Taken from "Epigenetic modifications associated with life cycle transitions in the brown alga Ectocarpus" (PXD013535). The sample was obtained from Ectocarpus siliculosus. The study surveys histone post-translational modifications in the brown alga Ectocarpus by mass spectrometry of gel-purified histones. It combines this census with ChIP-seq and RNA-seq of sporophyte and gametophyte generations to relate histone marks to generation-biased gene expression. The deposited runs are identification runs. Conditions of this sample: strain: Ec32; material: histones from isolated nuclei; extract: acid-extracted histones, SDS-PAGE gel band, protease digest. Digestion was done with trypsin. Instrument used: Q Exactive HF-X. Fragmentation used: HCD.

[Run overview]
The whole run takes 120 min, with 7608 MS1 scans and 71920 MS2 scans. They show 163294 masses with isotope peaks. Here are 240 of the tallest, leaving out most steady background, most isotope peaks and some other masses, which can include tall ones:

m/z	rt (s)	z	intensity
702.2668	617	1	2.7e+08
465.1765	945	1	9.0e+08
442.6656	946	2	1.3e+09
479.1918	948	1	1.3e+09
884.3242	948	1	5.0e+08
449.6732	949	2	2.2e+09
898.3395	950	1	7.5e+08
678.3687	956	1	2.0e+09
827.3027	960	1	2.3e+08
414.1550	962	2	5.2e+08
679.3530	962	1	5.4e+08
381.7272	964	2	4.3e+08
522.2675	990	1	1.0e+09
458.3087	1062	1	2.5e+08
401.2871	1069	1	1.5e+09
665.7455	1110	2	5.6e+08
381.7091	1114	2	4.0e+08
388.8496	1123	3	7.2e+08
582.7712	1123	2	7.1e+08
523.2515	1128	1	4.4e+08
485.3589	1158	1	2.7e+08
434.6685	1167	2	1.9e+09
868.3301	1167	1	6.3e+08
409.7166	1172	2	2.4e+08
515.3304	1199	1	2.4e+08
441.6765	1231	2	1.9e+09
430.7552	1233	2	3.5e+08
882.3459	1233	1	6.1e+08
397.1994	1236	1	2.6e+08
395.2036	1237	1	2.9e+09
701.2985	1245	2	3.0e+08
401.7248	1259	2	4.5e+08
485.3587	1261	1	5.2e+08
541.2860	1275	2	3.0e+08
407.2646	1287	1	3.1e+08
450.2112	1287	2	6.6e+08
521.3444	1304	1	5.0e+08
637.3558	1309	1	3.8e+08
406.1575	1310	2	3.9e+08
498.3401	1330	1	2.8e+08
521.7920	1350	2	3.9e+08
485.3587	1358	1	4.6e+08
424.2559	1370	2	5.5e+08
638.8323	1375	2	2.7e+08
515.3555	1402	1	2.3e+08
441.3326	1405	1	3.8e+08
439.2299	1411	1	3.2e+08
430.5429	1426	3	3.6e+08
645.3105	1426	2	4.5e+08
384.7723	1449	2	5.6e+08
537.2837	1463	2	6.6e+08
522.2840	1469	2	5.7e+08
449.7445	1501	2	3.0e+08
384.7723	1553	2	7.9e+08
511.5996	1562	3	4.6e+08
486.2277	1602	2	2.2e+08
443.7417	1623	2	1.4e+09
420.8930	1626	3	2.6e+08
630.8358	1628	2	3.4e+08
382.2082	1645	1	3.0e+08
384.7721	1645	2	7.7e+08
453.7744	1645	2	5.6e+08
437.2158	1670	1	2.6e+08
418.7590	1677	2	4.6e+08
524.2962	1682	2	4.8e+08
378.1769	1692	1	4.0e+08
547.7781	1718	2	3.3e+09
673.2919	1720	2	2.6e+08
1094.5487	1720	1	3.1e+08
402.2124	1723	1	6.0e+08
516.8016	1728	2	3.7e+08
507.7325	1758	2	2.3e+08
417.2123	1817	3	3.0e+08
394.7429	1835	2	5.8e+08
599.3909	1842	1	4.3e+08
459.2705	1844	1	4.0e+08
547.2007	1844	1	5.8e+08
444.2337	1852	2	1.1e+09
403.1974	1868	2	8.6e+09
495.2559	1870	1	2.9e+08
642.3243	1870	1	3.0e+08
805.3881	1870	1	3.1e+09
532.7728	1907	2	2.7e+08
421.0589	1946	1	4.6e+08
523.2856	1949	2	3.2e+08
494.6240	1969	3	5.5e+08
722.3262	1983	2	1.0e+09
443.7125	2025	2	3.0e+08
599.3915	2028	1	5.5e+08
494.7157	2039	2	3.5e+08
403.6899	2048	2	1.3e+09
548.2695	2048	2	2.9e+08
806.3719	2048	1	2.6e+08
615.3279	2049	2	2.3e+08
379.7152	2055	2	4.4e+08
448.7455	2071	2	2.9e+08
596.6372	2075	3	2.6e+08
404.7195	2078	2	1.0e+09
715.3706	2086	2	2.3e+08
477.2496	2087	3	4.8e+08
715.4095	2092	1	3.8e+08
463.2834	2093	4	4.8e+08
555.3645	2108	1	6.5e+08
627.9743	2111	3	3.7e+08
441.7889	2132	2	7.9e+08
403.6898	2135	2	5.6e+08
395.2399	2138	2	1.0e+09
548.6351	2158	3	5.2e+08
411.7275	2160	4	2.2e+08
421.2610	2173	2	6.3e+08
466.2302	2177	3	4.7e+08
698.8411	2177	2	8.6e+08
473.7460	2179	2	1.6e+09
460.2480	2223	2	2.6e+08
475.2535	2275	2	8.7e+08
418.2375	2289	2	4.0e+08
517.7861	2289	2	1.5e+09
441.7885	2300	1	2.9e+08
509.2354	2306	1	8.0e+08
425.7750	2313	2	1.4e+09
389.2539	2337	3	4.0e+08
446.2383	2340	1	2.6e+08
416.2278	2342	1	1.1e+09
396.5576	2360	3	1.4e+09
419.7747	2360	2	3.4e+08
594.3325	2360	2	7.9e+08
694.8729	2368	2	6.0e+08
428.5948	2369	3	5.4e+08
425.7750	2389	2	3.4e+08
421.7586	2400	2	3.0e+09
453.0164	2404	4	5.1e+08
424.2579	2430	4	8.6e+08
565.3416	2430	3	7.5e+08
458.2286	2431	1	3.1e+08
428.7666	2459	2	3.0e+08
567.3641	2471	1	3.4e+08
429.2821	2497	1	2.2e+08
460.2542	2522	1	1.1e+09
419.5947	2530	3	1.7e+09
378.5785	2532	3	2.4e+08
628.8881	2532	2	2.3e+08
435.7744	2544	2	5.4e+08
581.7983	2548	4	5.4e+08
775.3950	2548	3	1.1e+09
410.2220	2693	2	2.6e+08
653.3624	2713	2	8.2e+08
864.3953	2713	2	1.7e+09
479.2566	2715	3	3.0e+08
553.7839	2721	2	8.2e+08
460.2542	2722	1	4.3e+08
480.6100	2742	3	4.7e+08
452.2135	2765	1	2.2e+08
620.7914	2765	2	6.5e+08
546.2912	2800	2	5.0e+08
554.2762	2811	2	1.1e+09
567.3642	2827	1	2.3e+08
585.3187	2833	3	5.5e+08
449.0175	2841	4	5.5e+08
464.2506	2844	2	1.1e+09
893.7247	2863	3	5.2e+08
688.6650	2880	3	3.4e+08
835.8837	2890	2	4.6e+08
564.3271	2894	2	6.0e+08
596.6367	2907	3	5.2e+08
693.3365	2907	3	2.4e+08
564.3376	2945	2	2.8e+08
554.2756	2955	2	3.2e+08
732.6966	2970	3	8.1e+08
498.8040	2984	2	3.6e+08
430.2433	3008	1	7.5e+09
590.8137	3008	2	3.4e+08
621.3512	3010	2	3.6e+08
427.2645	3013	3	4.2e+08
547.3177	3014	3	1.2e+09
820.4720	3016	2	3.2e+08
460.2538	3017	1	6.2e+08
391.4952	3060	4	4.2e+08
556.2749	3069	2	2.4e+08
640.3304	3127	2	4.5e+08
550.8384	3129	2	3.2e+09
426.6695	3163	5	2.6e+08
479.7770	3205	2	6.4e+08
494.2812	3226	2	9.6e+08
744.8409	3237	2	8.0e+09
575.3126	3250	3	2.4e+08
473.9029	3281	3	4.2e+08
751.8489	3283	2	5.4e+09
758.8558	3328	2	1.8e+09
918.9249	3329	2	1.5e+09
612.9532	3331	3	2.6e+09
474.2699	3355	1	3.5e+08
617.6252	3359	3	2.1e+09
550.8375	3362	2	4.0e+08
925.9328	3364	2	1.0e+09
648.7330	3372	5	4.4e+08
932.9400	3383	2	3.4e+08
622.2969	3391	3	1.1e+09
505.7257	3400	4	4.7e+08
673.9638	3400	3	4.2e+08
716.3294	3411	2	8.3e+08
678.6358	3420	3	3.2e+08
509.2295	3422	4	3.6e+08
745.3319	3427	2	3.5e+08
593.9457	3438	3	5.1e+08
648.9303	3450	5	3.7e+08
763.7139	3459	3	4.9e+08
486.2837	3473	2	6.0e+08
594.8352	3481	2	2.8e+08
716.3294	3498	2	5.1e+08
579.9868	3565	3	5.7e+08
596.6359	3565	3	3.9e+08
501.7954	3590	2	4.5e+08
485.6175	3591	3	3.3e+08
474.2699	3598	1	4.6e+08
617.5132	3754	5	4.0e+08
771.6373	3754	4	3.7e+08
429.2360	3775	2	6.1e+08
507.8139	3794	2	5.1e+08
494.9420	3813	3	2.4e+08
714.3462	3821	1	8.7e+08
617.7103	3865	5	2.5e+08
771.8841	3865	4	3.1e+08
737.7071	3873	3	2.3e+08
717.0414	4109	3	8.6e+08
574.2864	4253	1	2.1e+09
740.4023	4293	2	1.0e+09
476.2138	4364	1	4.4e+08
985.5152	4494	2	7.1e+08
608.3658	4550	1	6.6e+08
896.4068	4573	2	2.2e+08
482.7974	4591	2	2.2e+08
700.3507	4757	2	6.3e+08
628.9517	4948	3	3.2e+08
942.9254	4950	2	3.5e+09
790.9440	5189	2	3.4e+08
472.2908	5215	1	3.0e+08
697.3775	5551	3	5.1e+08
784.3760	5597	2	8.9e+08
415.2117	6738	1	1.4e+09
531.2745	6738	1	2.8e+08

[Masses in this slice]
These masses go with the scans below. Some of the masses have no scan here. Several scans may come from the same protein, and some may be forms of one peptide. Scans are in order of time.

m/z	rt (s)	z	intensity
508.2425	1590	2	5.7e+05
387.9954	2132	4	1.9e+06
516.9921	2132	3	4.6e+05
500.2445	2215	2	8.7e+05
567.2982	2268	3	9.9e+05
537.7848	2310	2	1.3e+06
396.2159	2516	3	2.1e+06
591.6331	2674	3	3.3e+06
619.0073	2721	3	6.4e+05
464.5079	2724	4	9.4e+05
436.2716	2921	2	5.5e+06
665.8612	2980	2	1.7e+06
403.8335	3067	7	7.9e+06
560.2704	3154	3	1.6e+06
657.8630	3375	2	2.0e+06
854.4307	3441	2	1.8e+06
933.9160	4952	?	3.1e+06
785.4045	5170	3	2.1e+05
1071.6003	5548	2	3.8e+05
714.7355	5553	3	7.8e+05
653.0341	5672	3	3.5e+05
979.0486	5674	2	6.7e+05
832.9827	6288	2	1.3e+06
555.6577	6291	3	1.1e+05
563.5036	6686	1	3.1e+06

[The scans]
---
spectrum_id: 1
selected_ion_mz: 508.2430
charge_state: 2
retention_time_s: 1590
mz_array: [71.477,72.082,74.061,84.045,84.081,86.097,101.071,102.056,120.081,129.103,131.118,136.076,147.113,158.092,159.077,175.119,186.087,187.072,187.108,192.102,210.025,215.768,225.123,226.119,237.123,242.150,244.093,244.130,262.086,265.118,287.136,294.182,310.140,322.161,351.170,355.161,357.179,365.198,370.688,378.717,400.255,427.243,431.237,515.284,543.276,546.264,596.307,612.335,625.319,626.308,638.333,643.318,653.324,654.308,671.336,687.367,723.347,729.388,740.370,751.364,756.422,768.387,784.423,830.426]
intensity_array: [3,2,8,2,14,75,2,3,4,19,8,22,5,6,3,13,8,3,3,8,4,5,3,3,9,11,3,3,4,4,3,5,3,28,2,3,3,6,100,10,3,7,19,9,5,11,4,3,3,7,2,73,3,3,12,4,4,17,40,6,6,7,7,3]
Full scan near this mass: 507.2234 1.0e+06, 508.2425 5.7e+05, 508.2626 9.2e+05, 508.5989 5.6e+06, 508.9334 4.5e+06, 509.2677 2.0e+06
Likeliest peptide: YTGTELM(+15.99)GK, high, 85%
Protein: D-3-phosphoglycerate dehydrogenase (PDGH, D7FLK7)
Ions assigned: imm T 74.061 | imm E-H2O 84.045 | imm K-NH3 84.081 | imm L/I 86.097 | imm E 102.056 | y1-H2O 129.103 | imm Y 136.076 | y1 147.113 | y2-NH3 187.108 | a2 237.123 | b2 265.118 | y3 351.170 | y4-CH4SO 400.255 | y7-CH4SO 687.367 | y7 751.364

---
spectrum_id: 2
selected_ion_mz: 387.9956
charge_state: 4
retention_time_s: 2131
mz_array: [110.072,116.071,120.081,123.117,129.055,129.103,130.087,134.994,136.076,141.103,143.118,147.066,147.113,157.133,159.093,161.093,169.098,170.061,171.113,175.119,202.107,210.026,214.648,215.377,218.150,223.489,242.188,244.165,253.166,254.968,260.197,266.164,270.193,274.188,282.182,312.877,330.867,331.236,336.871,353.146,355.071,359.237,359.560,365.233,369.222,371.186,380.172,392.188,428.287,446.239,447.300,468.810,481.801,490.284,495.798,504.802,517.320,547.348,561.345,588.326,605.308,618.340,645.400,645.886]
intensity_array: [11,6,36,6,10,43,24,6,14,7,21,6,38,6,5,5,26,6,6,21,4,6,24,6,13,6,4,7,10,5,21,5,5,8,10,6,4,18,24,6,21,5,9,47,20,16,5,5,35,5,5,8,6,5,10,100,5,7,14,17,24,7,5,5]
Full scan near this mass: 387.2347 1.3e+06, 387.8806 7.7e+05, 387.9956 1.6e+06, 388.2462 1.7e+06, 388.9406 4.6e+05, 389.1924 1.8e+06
Likeliest peptide: IRPIRKEDLPALK, high, 95%
Protein: N-acetyltransferase domain-containing protein (Esi_0041_0031, D8LMS1)
Ions assigned: y1-H2O 129.103 | y1-NH3 130.087 | y1 147.113 | b3-H2O 2+ 175.119 | y4 2+ 214.648 | y2-H2O 242.188 | b2-NH3 253.166 | y2 260.197 | b2 270.193 | int LPA 282.182 | y3 331.236 | b8 3+ 336.871 | y4 428.287 | b8-H2O 2+ 495.798 | b8 2+ 504.802 | b9 2+ 561.345

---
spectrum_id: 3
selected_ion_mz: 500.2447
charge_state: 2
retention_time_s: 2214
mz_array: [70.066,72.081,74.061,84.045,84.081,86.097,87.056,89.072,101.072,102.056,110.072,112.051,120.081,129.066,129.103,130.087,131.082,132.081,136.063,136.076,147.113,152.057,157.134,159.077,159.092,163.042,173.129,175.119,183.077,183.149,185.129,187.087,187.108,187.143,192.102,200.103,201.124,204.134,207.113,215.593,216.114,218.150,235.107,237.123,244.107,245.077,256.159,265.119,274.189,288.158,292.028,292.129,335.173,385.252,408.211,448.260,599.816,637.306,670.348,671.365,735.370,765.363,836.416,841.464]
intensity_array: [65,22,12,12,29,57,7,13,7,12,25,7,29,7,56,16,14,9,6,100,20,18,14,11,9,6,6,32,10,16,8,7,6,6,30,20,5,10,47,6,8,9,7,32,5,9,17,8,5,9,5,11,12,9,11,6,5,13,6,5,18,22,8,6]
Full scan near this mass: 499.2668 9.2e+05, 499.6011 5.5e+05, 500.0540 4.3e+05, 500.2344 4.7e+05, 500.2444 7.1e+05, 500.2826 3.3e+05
Compared with scan 1, this peptide measures about 16.00 Da lighter. Recurring here: scan 1's b2 and y1. Moved by the same mass: that scan's y3 to 335.173, y7 to 735.370.
Likeliest peptide: YTGTELMGK, very high, 99%
Protein: D-3-phosphoglycerate dehydrogenase (PDGH, D7FLK7)
Ions assigned: imm T 74.061 | imm E-H2O 84.045 | imm K-NH3 84.081 | imm L/I 86.097 | imm E 102.056 | y1-H2O 129.103 | y1-NH3 130.087 | imm Y 136.076 | y1 147.113 | y2-NH3 187.108 | y2 204.134 | a2 237.123 | b2 265.119 | y3 335.173 | y4 448.260 | y7 735.370 | y8 836.416

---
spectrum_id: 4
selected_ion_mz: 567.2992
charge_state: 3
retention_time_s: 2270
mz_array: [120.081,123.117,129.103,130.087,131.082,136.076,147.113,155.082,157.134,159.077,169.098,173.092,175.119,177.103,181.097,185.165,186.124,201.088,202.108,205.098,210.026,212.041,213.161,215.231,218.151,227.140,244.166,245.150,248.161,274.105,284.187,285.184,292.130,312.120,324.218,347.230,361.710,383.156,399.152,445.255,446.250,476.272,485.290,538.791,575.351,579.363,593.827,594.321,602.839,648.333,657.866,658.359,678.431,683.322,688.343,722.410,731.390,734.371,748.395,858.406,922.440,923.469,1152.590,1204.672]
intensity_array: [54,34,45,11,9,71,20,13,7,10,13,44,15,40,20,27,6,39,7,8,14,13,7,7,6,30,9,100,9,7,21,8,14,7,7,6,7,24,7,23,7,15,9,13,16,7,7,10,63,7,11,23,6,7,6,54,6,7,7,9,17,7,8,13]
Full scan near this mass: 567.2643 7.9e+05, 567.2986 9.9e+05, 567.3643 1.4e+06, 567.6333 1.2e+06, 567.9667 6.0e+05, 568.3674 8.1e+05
Likeliest peptide: GFYQPGEDKVIYRK, high, 90%
Protein: N-acetyltransferase domain-containing protein (Esi_0041_0031, D8LMS1)
Ions assigned: imm F 120.081 | y1-H2O 129.103 | y1-NH3 130.087 | imm Y 136.076 | y1 147.113 | a2 177.103 | b2 205.098 | int PGED 399.152 | y4 579.363 | y10-NH3 2+ 594.321 | y10 2+ 602.839 | y11-H2O 2+ 657.866 | y11-NH3 2+ 658.359 | y5 678.431 | y12 2+ 748.395 | y10 1204.672

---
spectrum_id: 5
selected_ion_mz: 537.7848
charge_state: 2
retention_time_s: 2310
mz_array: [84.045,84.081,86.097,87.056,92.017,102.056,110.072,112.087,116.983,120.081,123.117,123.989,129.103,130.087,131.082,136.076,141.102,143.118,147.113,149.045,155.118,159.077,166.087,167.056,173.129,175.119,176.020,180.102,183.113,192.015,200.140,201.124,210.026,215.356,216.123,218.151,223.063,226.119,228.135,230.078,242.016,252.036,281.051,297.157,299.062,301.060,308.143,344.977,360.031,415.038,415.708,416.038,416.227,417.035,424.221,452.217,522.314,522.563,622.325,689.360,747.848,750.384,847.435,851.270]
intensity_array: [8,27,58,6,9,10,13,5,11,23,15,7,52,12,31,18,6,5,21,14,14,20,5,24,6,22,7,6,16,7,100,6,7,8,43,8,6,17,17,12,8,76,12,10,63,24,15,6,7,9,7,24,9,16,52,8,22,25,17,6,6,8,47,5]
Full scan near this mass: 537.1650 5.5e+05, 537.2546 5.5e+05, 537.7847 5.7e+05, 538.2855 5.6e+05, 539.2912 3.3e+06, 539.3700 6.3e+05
Likeliest peptide: NIPQAVSSMK, very high, 99%
Protein: D-3-phosphoglycerate dehydrogenase (PDGH, D7FLK7)
Ions assigned: imm Q-NH3 84.045 | imm K-NH3 84.081 | imm L/I 86.097 | a1 87.056 | y1-H2O 129.103 | y1-NH3 130.087 | y1 147.113 | a2 200.140 | b2 228.135 | int PQA 297.157 | y8-NH3 2+ 415.708 | y8 2+ 424.221 | y4 452.217 | y6 622.325 | y7 750.384 | y8 847.435

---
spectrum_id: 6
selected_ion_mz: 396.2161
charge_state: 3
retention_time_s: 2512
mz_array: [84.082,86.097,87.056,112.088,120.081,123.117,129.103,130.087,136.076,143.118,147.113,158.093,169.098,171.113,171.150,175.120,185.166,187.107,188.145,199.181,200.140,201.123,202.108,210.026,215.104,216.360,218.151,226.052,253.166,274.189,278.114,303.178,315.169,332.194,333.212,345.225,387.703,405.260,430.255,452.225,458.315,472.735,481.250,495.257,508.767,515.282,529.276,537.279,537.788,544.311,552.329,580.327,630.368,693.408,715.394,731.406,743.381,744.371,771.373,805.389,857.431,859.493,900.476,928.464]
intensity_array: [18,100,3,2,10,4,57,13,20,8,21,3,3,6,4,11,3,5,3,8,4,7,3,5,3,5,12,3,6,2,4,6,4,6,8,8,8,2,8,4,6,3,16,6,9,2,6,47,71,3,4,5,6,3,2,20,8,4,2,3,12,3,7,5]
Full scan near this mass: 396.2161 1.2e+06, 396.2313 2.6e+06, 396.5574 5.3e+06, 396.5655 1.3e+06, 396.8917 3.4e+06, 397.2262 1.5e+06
Likeliest peptide: no reliable match

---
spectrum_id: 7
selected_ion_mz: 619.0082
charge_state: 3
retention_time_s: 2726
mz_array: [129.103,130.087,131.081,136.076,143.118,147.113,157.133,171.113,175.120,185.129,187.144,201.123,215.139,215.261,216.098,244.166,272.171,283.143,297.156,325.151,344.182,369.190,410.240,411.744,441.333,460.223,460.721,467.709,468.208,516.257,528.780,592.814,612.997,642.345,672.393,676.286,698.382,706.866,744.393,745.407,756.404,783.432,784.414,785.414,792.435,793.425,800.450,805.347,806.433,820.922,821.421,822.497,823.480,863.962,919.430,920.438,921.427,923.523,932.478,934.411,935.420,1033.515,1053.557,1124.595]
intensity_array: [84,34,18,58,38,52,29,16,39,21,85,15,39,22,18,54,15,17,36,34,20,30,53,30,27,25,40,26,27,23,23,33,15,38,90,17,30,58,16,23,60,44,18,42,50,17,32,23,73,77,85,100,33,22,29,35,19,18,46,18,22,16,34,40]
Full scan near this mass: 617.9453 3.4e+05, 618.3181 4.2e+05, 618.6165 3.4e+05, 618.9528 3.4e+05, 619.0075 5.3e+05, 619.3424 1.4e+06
Likeliest peptide: AVERLESFTPDRPLPK, high, 90%
Protein: D-3-phosphoglycerate dehydrogenase (PDGH, D7FLK7)
Ions assigned: y1-H2O 129.103 | y1-NH3 130.087 | a2 143.118 | y1 147.113 | b2 171.113 | y2 244.166 | int PDR 369.190 | y7 2+ 411.744 | prec-H2O 3+ 612.997 | b6 698.382 | b7 785.414 | b14 2+ 806.433 | y8 923.523 | b8 932.478 | y9-NH3 1053.557

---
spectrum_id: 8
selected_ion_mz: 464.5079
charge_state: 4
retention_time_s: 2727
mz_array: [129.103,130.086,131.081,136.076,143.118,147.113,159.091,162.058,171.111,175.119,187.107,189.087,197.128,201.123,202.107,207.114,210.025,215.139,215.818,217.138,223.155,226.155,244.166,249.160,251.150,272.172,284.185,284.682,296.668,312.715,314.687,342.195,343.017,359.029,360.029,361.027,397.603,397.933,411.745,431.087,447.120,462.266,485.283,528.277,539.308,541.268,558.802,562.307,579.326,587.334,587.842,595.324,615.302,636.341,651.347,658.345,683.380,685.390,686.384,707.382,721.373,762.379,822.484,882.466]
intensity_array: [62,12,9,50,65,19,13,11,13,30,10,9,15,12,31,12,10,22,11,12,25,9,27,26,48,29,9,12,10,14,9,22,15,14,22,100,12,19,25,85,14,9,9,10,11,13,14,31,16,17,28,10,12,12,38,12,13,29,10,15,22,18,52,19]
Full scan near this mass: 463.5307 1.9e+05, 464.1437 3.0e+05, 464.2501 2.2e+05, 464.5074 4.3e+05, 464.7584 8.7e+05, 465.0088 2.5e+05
The same neutral mass as scan 7, in a different charge state and at about the same time. Recurring here: that scan's b2, y1, y2 and y7 2+.
Likeliest peptide: AVERLESFTPDRPLPK, high, 90%
Protein: D-3-phosphoglycerate dehydrogenase (PDGH, D7FLK7)
Ions assigned: y1-H2O 129.103 | y1-NH3 130.086 | a2 143.118 | y1 147.113 | b2 171.111 | y2-H2O 226.155 | y2 244.166 | y7 2+ 411.745 | y8 2+ 462.266 | y14 3+ 562.307 | y10 2+ 579.326 | y15 3+ 595.324 | y7 822.484

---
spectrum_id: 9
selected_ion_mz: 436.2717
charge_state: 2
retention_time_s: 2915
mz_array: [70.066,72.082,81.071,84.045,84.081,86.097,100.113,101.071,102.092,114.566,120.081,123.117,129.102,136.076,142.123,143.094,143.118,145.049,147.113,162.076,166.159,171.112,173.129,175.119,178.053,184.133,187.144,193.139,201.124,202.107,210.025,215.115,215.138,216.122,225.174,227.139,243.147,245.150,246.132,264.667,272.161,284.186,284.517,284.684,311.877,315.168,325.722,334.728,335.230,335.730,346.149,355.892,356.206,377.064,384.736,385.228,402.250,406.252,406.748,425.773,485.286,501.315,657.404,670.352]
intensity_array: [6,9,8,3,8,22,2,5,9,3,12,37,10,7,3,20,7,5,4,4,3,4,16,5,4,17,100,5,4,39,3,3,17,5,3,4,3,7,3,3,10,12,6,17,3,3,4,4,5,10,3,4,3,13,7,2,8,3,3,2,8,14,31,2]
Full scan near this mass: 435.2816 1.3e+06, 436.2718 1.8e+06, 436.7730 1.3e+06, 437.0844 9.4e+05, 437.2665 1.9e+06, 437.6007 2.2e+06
Likeliest peptide: TIGVVGLGR, very high, 99%
Protein: D-3-phosphoglycerate dehydrogenase (PDGH, D7FLK7)
Ions assigned: imm V 72.082 | imm L/I 86.097 | y1 175.119 | a2 187.144 | y2-NH3 215.115 | b2 215.138 | b3 272.161 | y4 402.250 | y5 501.315 | y7 657.404

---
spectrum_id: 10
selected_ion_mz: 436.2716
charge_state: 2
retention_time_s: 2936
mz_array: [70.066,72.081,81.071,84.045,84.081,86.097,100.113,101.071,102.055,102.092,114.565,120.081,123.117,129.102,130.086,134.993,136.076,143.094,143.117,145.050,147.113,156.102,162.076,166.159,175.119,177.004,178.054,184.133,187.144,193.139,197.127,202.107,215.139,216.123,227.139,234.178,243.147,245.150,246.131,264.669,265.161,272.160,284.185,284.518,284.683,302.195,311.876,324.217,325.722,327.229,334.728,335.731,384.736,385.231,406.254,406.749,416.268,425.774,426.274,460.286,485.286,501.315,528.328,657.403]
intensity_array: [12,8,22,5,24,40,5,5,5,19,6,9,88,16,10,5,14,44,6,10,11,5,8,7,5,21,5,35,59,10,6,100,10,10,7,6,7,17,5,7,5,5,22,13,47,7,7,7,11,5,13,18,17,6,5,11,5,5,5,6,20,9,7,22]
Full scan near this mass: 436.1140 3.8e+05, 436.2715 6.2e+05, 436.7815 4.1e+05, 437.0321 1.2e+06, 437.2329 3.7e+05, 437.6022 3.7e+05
The same precursor as scan 9 and at about the same time. The peaks in common include scan 9's b2, b3, y1, y5 and y7.
Likeliest peptide: TIGVVGLGR, high, 95%
Protein: D-3-phosphoglycerate dehydrogenase (PDGH, D7FLK7)
Ions assigned: imm V 72.081 | imm L/I 86.097 | y1 175.119 | a2 187.144 | b2-H2O 197.127 | b2 215.139 | b3 272.160 | y5 501.315 | y7 657.403

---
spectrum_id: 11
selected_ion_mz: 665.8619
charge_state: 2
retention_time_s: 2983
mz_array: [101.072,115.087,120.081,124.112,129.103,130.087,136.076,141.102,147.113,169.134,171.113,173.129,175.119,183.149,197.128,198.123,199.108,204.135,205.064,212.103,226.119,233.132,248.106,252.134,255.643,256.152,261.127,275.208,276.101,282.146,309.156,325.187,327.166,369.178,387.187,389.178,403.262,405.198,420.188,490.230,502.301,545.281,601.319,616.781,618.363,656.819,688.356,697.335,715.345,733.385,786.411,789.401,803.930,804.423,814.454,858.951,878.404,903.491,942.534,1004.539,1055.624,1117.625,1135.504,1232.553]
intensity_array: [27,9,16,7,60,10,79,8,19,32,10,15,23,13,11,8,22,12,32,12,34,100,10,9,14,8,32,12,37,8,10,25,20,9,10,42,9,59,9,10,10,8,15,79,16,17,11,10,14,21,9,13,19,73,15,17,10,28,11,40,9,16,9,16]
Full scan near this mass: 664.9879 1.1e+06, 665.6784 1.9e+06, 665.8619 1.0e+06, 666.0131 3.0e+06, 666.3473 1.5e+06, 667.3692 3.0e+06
Likeliest peptide: M(+15.99)GALQAQLLGQGK, high, 90%
Protein: D-3-phosphoglycerate dehydrogenase (PDGH, D7FLK7)
Ions assigned: imm Q 101.072 | y1-H2O 129.103 | y1-NH3 130.087 | y1 147.113 | y2 204.135 | b2 205.064 | b3-CH4SO 212.103 | a3 248.106 | b3 276.101 | b4-CH4SO 325.187 | y5 502.301 | y9 942.534 | y10 1055.624
Looks chimeric with: M(+15.99)IQPQTYLTVADNTGAKK, charge 3, m/z 665.68; its peaks: b2 261.127 | y2 275.208 | b6 715.345 | y7 733.385 | y8 804.423 | b7 878.404 | y9 903.491 | y10 1004.539 | y11 1117.625

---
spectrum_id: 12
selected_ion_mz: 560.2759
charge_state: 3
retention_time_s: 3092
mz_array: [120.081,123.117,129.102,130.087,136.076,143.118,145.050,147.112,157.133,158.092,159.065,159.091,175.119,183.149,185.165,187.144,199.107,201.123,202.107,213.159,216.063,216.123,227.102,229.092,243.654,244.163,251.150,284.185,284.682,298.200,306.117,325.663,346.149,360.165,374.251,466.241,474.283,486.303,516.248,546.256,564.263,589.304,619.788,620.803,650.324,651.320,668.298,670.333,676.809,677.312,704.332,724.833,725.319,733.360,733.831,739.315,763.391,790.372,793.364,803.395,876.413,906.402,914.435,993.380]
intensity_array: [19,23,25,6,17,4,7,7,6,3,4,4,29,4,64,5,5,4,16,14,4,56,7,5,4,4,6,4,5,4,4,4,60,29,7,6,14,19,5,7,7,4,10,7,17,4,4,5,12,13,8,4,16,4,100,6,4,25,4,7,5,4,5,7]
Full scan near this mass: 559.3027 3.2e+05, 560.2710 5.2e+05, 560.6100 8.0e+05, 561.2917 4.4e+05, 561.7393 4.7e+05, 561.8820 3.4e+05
Likeliest peptide: VINNFC(+57.02)GERDWIR, very high, 99%
Protein: D-3-phosphoglycerate dehydrogenase (PDGH, D7FLK7)
Ions assigned: imm F 120.081 | y1-NH3 158.092 | imm W 159.091 | y1 175.119 | a2 185.165 | b2 213.159 | int NN 229.092 | y7 2+ 466.241 | y3 474.283 | y8 2+ 546.256 | y4 589.304 | y9 2+ 619.788 | y10-NH3 2+ 668.298 | y10 2+ 676.809 | y10 2+ isotope 677.312 | y11-H2O 2+ 724.833 | y11-NH3 2+ 725.319 | y11 2+ 733.831 | y12 2+ 790.372

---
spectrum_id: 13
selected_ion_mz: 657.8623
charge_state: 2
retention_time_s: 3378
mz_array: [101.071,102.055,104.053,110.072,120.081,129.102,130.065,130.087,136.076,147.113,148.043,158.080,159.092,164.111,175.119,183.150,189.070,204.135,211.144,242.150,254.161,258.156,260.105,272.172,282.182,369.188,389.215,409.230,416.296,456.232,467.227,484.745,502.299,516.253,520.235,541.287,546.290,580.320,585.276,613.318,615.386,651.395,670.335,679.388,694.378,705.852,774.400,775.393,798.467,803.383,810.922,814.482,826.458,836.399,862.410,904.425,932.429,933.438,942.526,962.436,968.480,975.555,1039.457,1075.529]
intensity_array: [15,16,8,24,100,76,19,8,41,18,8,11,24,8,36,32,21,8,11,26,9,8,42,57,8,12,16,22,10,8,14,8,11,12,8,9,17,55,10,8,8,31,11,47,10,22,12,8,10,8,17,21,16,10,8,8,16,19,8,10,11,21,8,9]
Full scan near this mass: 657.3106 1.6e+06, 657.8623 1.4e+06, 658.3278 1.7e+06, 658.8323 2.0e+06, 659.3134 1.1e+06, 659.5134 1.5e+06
Compared with scan 11, this peptide measures about 16.00 Da lighter. The peaks in common include scan 11's y1, y2, y5 and y9. Shifted by that mass: that scan's b2 to 189.070, b3 to 260.105.
Likeliest peptide: MGALQAQLLGQGK, high, 90%
Protein: D-3-phosphoglycerate dehydrogenase (PDGH, D7FLK7)
Ions assigned: imm Q 101.071 | imm M 104.053 | y1-H2O 129.102 | y1-NH3 130.087 | y1 147.113 | b2 189.070 | y2 204.135 | b3 260.105 | y4 389.215 | y5 502.299 | y6 615.386 | y8 814.482 | y9 942.526

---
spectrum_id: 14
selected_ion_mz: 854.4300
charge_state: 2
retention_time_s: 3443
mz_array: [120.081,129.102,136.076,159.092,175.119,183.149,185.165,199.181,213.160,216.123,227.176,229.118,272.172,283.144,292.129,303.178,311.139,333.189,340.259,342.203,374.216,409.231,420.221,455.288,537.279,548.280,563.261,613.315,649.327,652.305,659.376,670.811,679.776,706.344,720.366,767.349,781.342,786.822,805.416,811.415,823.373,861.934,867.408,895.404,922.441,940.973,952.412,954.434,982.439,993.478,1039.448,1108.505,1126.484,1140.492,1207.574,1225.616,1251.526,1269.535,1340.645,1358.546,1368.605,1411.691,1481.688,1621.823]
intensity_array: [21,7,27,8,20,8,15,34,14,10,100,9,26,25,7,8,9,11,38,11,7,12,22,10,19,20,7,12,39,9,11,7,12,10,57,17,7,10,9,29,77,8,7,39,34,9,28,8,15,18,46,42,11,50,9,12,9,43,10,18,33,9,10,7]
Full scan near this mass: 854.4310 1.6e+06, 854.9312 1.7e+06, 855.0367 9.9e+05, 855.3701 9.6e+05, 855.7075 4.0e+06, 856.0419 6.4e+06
Likeliest peptide: LLIVETSGNEDYAGAR, very high, 99%
Protein: N-acetyltransferase domain-containing protein (Esi_0041_0031, D8LMS1)
Ions assigned: imm Y 136.076 | y1 175.119 | int IV-CO 185.165 | a2 199.181 | int IV 213.160 | b2 227.176 | int VE 229.118 | int YAG 292.129 | y3 303.178 | b3 340.259 | int IVE 342.203 | y4 374.216 | int LIVE 455.288 | y5 537.279 | y6 652.305 | y7 781.342 | y9 952.412 | y10 1039.448 | y11 1140.492 | y12-H2O 1251.526 | y12 1269.535 | y13 1368.605 | y14 1481.688

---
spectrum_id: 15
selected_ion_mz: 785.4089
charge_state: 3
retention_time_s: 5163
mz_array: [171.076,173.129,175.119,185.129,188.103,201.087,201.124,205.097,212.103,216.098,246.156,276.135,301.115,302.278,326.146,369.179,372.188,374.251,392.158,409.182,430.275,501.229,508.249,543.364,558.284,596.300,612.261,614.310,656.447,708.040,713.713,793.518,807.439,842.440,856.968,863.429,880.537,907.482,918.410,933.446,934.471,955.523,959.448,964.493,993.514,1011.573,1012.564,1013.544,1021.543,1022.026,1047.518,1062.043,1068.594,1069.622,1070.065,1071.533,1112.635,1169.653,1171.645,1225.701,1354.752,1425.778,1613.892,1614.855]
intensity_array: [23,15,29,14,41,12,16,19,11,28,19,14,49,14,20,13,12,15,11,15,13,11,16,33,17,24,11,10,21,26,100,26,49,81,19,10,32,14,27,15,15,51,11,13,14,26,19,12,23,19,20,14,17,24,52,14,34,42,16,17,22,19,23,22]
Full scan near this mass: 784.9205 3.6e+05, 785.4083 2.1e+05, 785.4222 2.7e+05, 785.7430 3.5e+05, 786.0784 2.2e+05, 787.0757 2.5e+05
Likeliest peptide: NTPGGNTVSTAELTMSHILALAR, very high, 99%
Protein: D-3-phosphoglycerate dehydrogenase (PDGH, D7FLK7)
Ions assigned: int TV-CO 173.129 | y1 175.119 | int LA 185.129 | a2 188.103 | int AE 201.087 | int TV 201.124 | int PGG 212.103 | b2 216.098 | y2 246.156 | int PGGN 326.146 | int GNTV 372.188 | b5-H2O 409.182 | y4 430.275 | y5 543.364 | y6 656.447 | y21 3+ 713.713 | y7 793.518 | y15 2+ 807.439 | y16 2+ 856.968 | y8 880.537 | y17 2+ 907.482 | y18-H2O 2+ 955.523 | y9 1011.573 | y20 2+ 1021.543 | y21 2+ 1070.065 | y10 1112.635 | y11 1225.701 | y12 1354.752 | y13 1425.778 | y15 1613.892

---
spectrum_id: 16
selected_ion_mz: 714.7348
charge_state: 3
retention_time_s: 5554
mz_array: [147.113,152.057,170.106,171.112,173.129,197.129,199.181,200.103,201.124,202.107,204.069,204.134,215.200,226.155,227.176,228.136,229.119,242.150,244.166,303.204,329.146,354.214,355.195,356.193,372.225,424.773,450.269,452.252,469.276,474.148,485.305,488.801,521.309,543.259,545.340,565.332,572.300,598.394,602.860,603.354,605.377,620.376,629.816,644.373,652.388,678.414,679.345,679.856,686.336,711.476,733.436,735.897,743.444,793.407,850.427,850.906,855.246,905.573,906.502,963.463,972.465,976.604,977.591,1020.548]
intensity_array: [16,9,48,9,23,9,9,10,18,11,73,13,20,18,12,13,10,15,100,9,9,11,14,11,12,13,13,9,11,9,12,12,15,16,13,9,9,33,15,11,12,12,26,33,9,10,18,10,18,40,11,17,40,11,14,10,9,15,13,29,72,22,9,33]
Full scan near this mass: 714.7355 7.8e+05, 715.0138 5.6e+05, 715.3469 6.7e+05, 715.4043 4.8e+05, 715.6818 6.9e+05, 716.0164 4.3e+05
Likeliest peptide: GALNLLLAQEVNYVNAAAVAK, high, 90%
Protein: D-3-phosphoglycerate dehydrogenase (PDGH, D7FLK7)
Ions assigned: y1 147.113 | y2-NH3 201.124 | b3 242.150 | int AQE 329.146 | b4 356.193 | y8 2+ 372.225 | b5-NH3 452.252 | b5 469.276 | b6-NH3 565.332 | y7 644.373 | b7-NH3 678.414 | y13-H2O 2+ 679.856 | y8 743.444 | y9 906.502 | y10 1020.548

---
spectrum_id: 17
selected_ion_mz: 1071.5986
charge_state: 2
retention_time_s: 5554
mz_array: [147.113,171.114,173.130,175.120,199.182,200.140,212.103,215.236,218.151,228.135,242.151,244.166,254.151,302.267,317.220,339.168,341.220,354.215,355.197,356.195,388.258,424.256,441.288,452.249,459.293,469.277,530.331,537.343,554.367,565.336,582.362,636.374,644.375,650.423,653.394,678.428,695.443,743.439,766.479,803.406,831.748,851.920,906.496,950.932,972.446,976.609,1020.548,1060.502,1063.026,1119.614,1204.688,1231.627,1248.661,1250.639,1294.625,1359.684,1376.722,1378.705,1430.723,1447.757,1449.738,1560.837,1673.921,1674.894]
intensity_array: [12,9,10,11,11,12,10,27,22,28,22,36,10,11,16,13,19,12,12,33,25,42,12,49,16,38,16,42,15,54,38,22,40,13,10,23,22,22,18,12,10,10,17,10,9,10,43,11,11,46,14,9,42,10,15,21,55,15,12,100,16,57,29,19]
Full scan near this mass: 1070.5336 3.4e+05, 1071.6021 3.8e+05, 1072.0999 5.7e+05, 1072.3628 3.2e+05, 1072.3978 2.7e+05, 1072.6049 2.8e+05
Same neutral mass as scan 16, at another charge and at about the same time. Recurring here: scan 16's b3, b4, b5, y1, y7, y8, y9 and y10.
Likeliest peptide: GALNLLLAQEVNYVNAAAVAK, very high, 99%
Protein: D-3-phosphoglycerate dehydrogenase (PDGH, D7FLK7)
Ions assigned: y1 147.113 | int AV 171.114 | y2-H2O 200.140 | y2 218.151 | int LN 228.135 | b3 242.151 | y3 317.220 | b4-NH3 339.168 | int LNL 341.220 | b4 356.195 | y4 388.258 | b5-NH3 452.249 | y5 459.293 | b5 469.277 | y6 530.331 | a6 554.367 | b6-NH3 565.336 | b6 582.362 | y7 644.375 | b7-NH3 678.428 | b7 695.443 | y8 743.439 | b8 766.479 | y9 906.496 | y10 1020.548 | y11 1119.614 | y12-NH3 1231.627 | y12 1248.661 | y13-NH3 1359.684 | y13 1376.722 | y14-NH3 1430.723 | y14 1447.757 | y15 1560.837 | y16 1673.921

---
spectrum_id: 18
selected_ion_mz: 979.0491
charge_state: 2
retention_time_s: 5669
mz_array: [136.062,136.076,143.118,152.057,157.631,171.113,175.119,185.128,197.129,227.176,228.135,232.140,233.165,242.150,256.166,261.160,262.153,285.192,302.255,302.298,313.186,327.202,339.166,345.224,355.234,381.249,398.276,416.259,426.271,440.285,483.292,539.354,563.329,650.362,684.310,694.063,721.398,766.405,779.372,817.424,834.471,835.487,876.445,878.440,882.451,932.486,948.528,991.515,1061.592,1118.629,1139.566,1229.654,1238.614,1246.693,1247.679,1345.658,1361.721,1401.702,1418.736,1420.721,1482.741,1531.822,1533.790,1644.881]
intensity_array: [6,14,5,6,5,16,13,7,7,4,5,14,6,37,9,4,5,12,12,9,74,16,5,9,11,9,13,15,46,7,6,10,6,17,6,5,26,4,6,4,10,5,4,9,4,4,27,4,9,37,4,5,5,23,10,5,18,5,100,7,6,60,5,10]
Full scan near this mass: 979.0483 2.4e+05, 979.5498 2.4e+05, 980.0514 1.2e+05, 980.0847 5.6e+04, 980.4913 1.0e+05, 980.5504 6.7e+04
Likeliest peptide: AVAAILGDQGINIASFALGR, very high, 99%
Protein: D-3-phosphoglycerate dehydrogenase (PDGH, D7FLK7)
Ions assigned: a2 143.118 | b2 171.113 | y1 175.119 | int AI 185.128 | int IL 227.176 | int IN 228.135 | y2 232.140 | b3 242.150 | int AAI 256.166 | a4 285.192 | b4 313.186 | y3 345.224 | int VAAI 355.234 | a5 398.276 | y4 416.259 | b5 426.271 | b6 539.354 | y5 563.329 | y6 650.362 | y7 721.398 | y15 2+ 766.405 | y9 948.528 | y11 1118.629 | y12-NH3 1229.654 | y12 1246.693 | y13 1361.721 | y14-NH3 1401.702 | y14 1418.736 | y15 1531.822

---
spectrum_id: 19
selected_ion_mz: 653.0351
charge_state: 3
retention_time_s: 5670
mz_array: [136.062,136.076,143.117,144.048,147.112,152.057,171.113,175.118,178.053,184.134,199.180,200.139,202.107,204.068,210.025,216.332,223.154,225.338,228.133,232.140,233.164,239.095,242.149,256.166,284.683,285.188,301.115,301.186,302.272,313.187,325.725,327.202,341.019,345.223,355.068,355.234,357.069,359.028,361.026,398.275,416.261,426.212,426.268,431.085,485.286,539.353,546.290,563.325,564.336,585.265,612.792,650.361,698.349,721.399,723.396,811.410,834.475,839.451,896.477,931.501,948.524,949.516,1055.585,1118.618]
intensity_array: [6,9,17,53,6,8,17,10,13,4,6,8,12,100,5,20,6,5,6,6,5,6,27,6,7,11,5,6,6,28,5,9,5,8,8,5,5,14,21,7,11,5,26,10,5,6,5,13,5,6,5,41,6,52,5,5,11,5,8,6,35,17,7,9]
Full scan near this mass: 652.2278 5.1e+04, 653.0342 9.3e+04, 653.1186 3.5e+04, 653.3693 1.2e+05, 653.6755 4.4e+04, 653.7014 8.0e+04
The same neutral mass as scan 18, in a different charge state and at about the same time. The peaks in common include scan 18's y2, y3, y4, y5, y6, y7, y9 and y11.
Likeliest peptide: AVAAILGDQGINIASFALGR, very high, 99%
Protein: D-3-phosphoglycerate dehydrogenase (PDGH, D7FLK7)
Ions assigned: a2 143.117 | b2 171.113 | y1 175.118 | int IN-CO 200.139 | int IN 228.133 | y2 232.140 | b3 242.149 | int AAI 256.166 | int GDQ 301.115 | b4 313.187 | y3 345.223 | int VAAI 355.234 | a5 398.275 | y4 416.261 | b5 426.268 | b6 539.353 | y5 563.325 | y6 650.361 | y7 721.399 | y8 834.475 | b9 839.451 | b10 896.477 | y9-NH3 931.501 | y9 948.524 | y11 1118.618

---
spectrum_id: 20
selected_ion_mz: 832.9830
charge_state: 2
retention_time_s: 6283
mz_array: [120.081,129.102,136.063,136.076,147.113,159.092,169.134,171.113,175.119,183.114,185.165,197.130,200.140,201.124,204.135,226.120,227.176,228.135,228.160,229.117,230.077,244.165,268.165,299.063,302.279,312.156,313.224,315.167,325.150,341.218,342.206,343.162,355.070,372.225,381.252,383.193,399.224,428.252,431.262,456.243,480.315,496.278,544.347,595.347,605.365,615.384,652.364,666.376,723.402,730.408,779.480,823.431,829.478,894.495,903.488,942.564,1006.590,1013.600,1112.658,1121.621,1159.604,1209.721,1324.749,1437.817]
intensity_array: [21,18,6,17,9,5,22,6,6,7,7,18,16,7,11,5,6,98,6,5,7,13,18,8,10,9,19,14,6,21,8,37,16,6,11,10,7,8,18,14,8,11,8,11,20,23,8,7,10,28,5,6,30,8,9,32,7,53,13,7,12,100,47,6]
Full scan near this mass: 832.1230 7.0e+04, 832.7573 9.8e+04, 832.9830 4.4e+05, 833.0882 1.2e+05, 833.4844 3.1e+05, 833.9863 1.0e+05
Likeliest peptide: GGIIDPVALVDALNLGK, very high, 99%
Protein: D-3-phosphoglycerate dehydrogenase (PDGH, D7FLK7)
Ions assigned: y1-H2O 129.102 | y1 147.113 | int PV-CO 169.134 | int GI 171.113 | int PV 197.130 | a3 200.140 | int ID-CO 201.124 | y2 204.135 | int II 227.176 | b3 228.135 | int ID 229.117 | int PVA 268.165 | int DPV 312.156 | a4 313.224 | b4 341.218 | int PVAL 381.252 | int DPVA 383.193 | int GIID 399.224 | a5 428.252 | y4 431.262 | b5 456.243 | int PVALV 480.315 | y5 544.347 | int PVALVD 595.347 | y12 2+ 605.365 | y6 615.384 | b7 652.364 | b8 723.402 | y7 730.408 | y8 829.478 | y9 942.564 | y10 1013.600 | b12 1121.621 | y12 1209.721 | y13 1324.749

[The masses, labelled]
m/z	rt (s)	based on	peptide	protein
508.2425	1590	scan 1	YTGTELM(+15.99)GK	PDGH
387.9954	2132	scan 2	IRPIRKEDLPALK	N-acetyltransferase domain-containing protein (D8LMS1)
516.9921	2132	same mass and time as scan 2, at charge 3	IRPIRKEDLPALK	N-acetyltransferase domain-containing protein (D8LMS1)
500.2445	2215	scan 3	YTGTELMGK	PDGH
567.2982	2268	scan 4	GFYQPGEDKVIYRK	N-acetyltransferase domain-containing protein (D8LMS1)
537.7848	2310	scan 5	NIPQAVSSMK	PDGH
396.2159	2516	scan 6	unknown	-
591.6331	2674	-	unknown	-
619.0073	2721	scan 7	AVERLESFTPDRPLPK	PDGH
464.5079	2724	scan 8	AVERLESFTPDRPLPK	PDGH
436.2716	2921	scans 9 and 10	TIGVVGLGR	PDGH
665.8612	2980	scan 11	M(+15.99)GALQAQLLGQGK	PDGH
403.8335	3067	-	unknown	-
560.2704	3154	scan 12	VINNFC(+57.02)GERDWIR	PDGH
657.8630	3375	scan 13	MGALQAQLLGQGK	PDGH
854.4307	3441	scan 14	LLIVETSGNEDYAGAR	N-acetyltransferase domain-containing protein (D8LMS1)
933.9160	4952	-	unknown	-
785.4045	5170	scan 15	NTPGGNTVSTAELTMSHILALAR	PDGH
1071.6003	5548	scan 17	GALNLLLAQEVNYVNAAAVAK	PDGH
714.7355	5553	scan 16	GALNLLLAQEVNYVNAAAVAK	PDGH
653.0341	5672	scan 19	AVAAILGDQGINIASFALGR	PDGH
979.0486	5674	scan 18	AVAAILGDQGINIASFALGR	PDGH
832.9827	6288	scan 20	GGIIDPVALVDALNLGK	PDGH
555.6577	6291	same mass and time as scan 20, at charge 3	GGIIDPVALVDALNLGK	PDGH
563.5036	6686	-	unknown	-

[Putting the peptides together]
- Scans 1, 3, 5, 7, 8, 9, 10, 11, 12, 13, 15, 16, 17, 18, 19 and 20: 10 peptides of D-3-phosphoglycerate dehydrogenase (PDGH, D7FLK7). These scans cover residues 132-164, 173-190, 272-288, 376-388, 412-432, 511-530, 800-815 and 872-884 of its 965 residues.
- Scans 2, 4 and 14: 3 peptides of N-acetyltransferase domain-containing protein (Esi_0041_0031, D8LMS1). These scans cover residues 7-19, 110-125 and 141-154 of its 157 residues.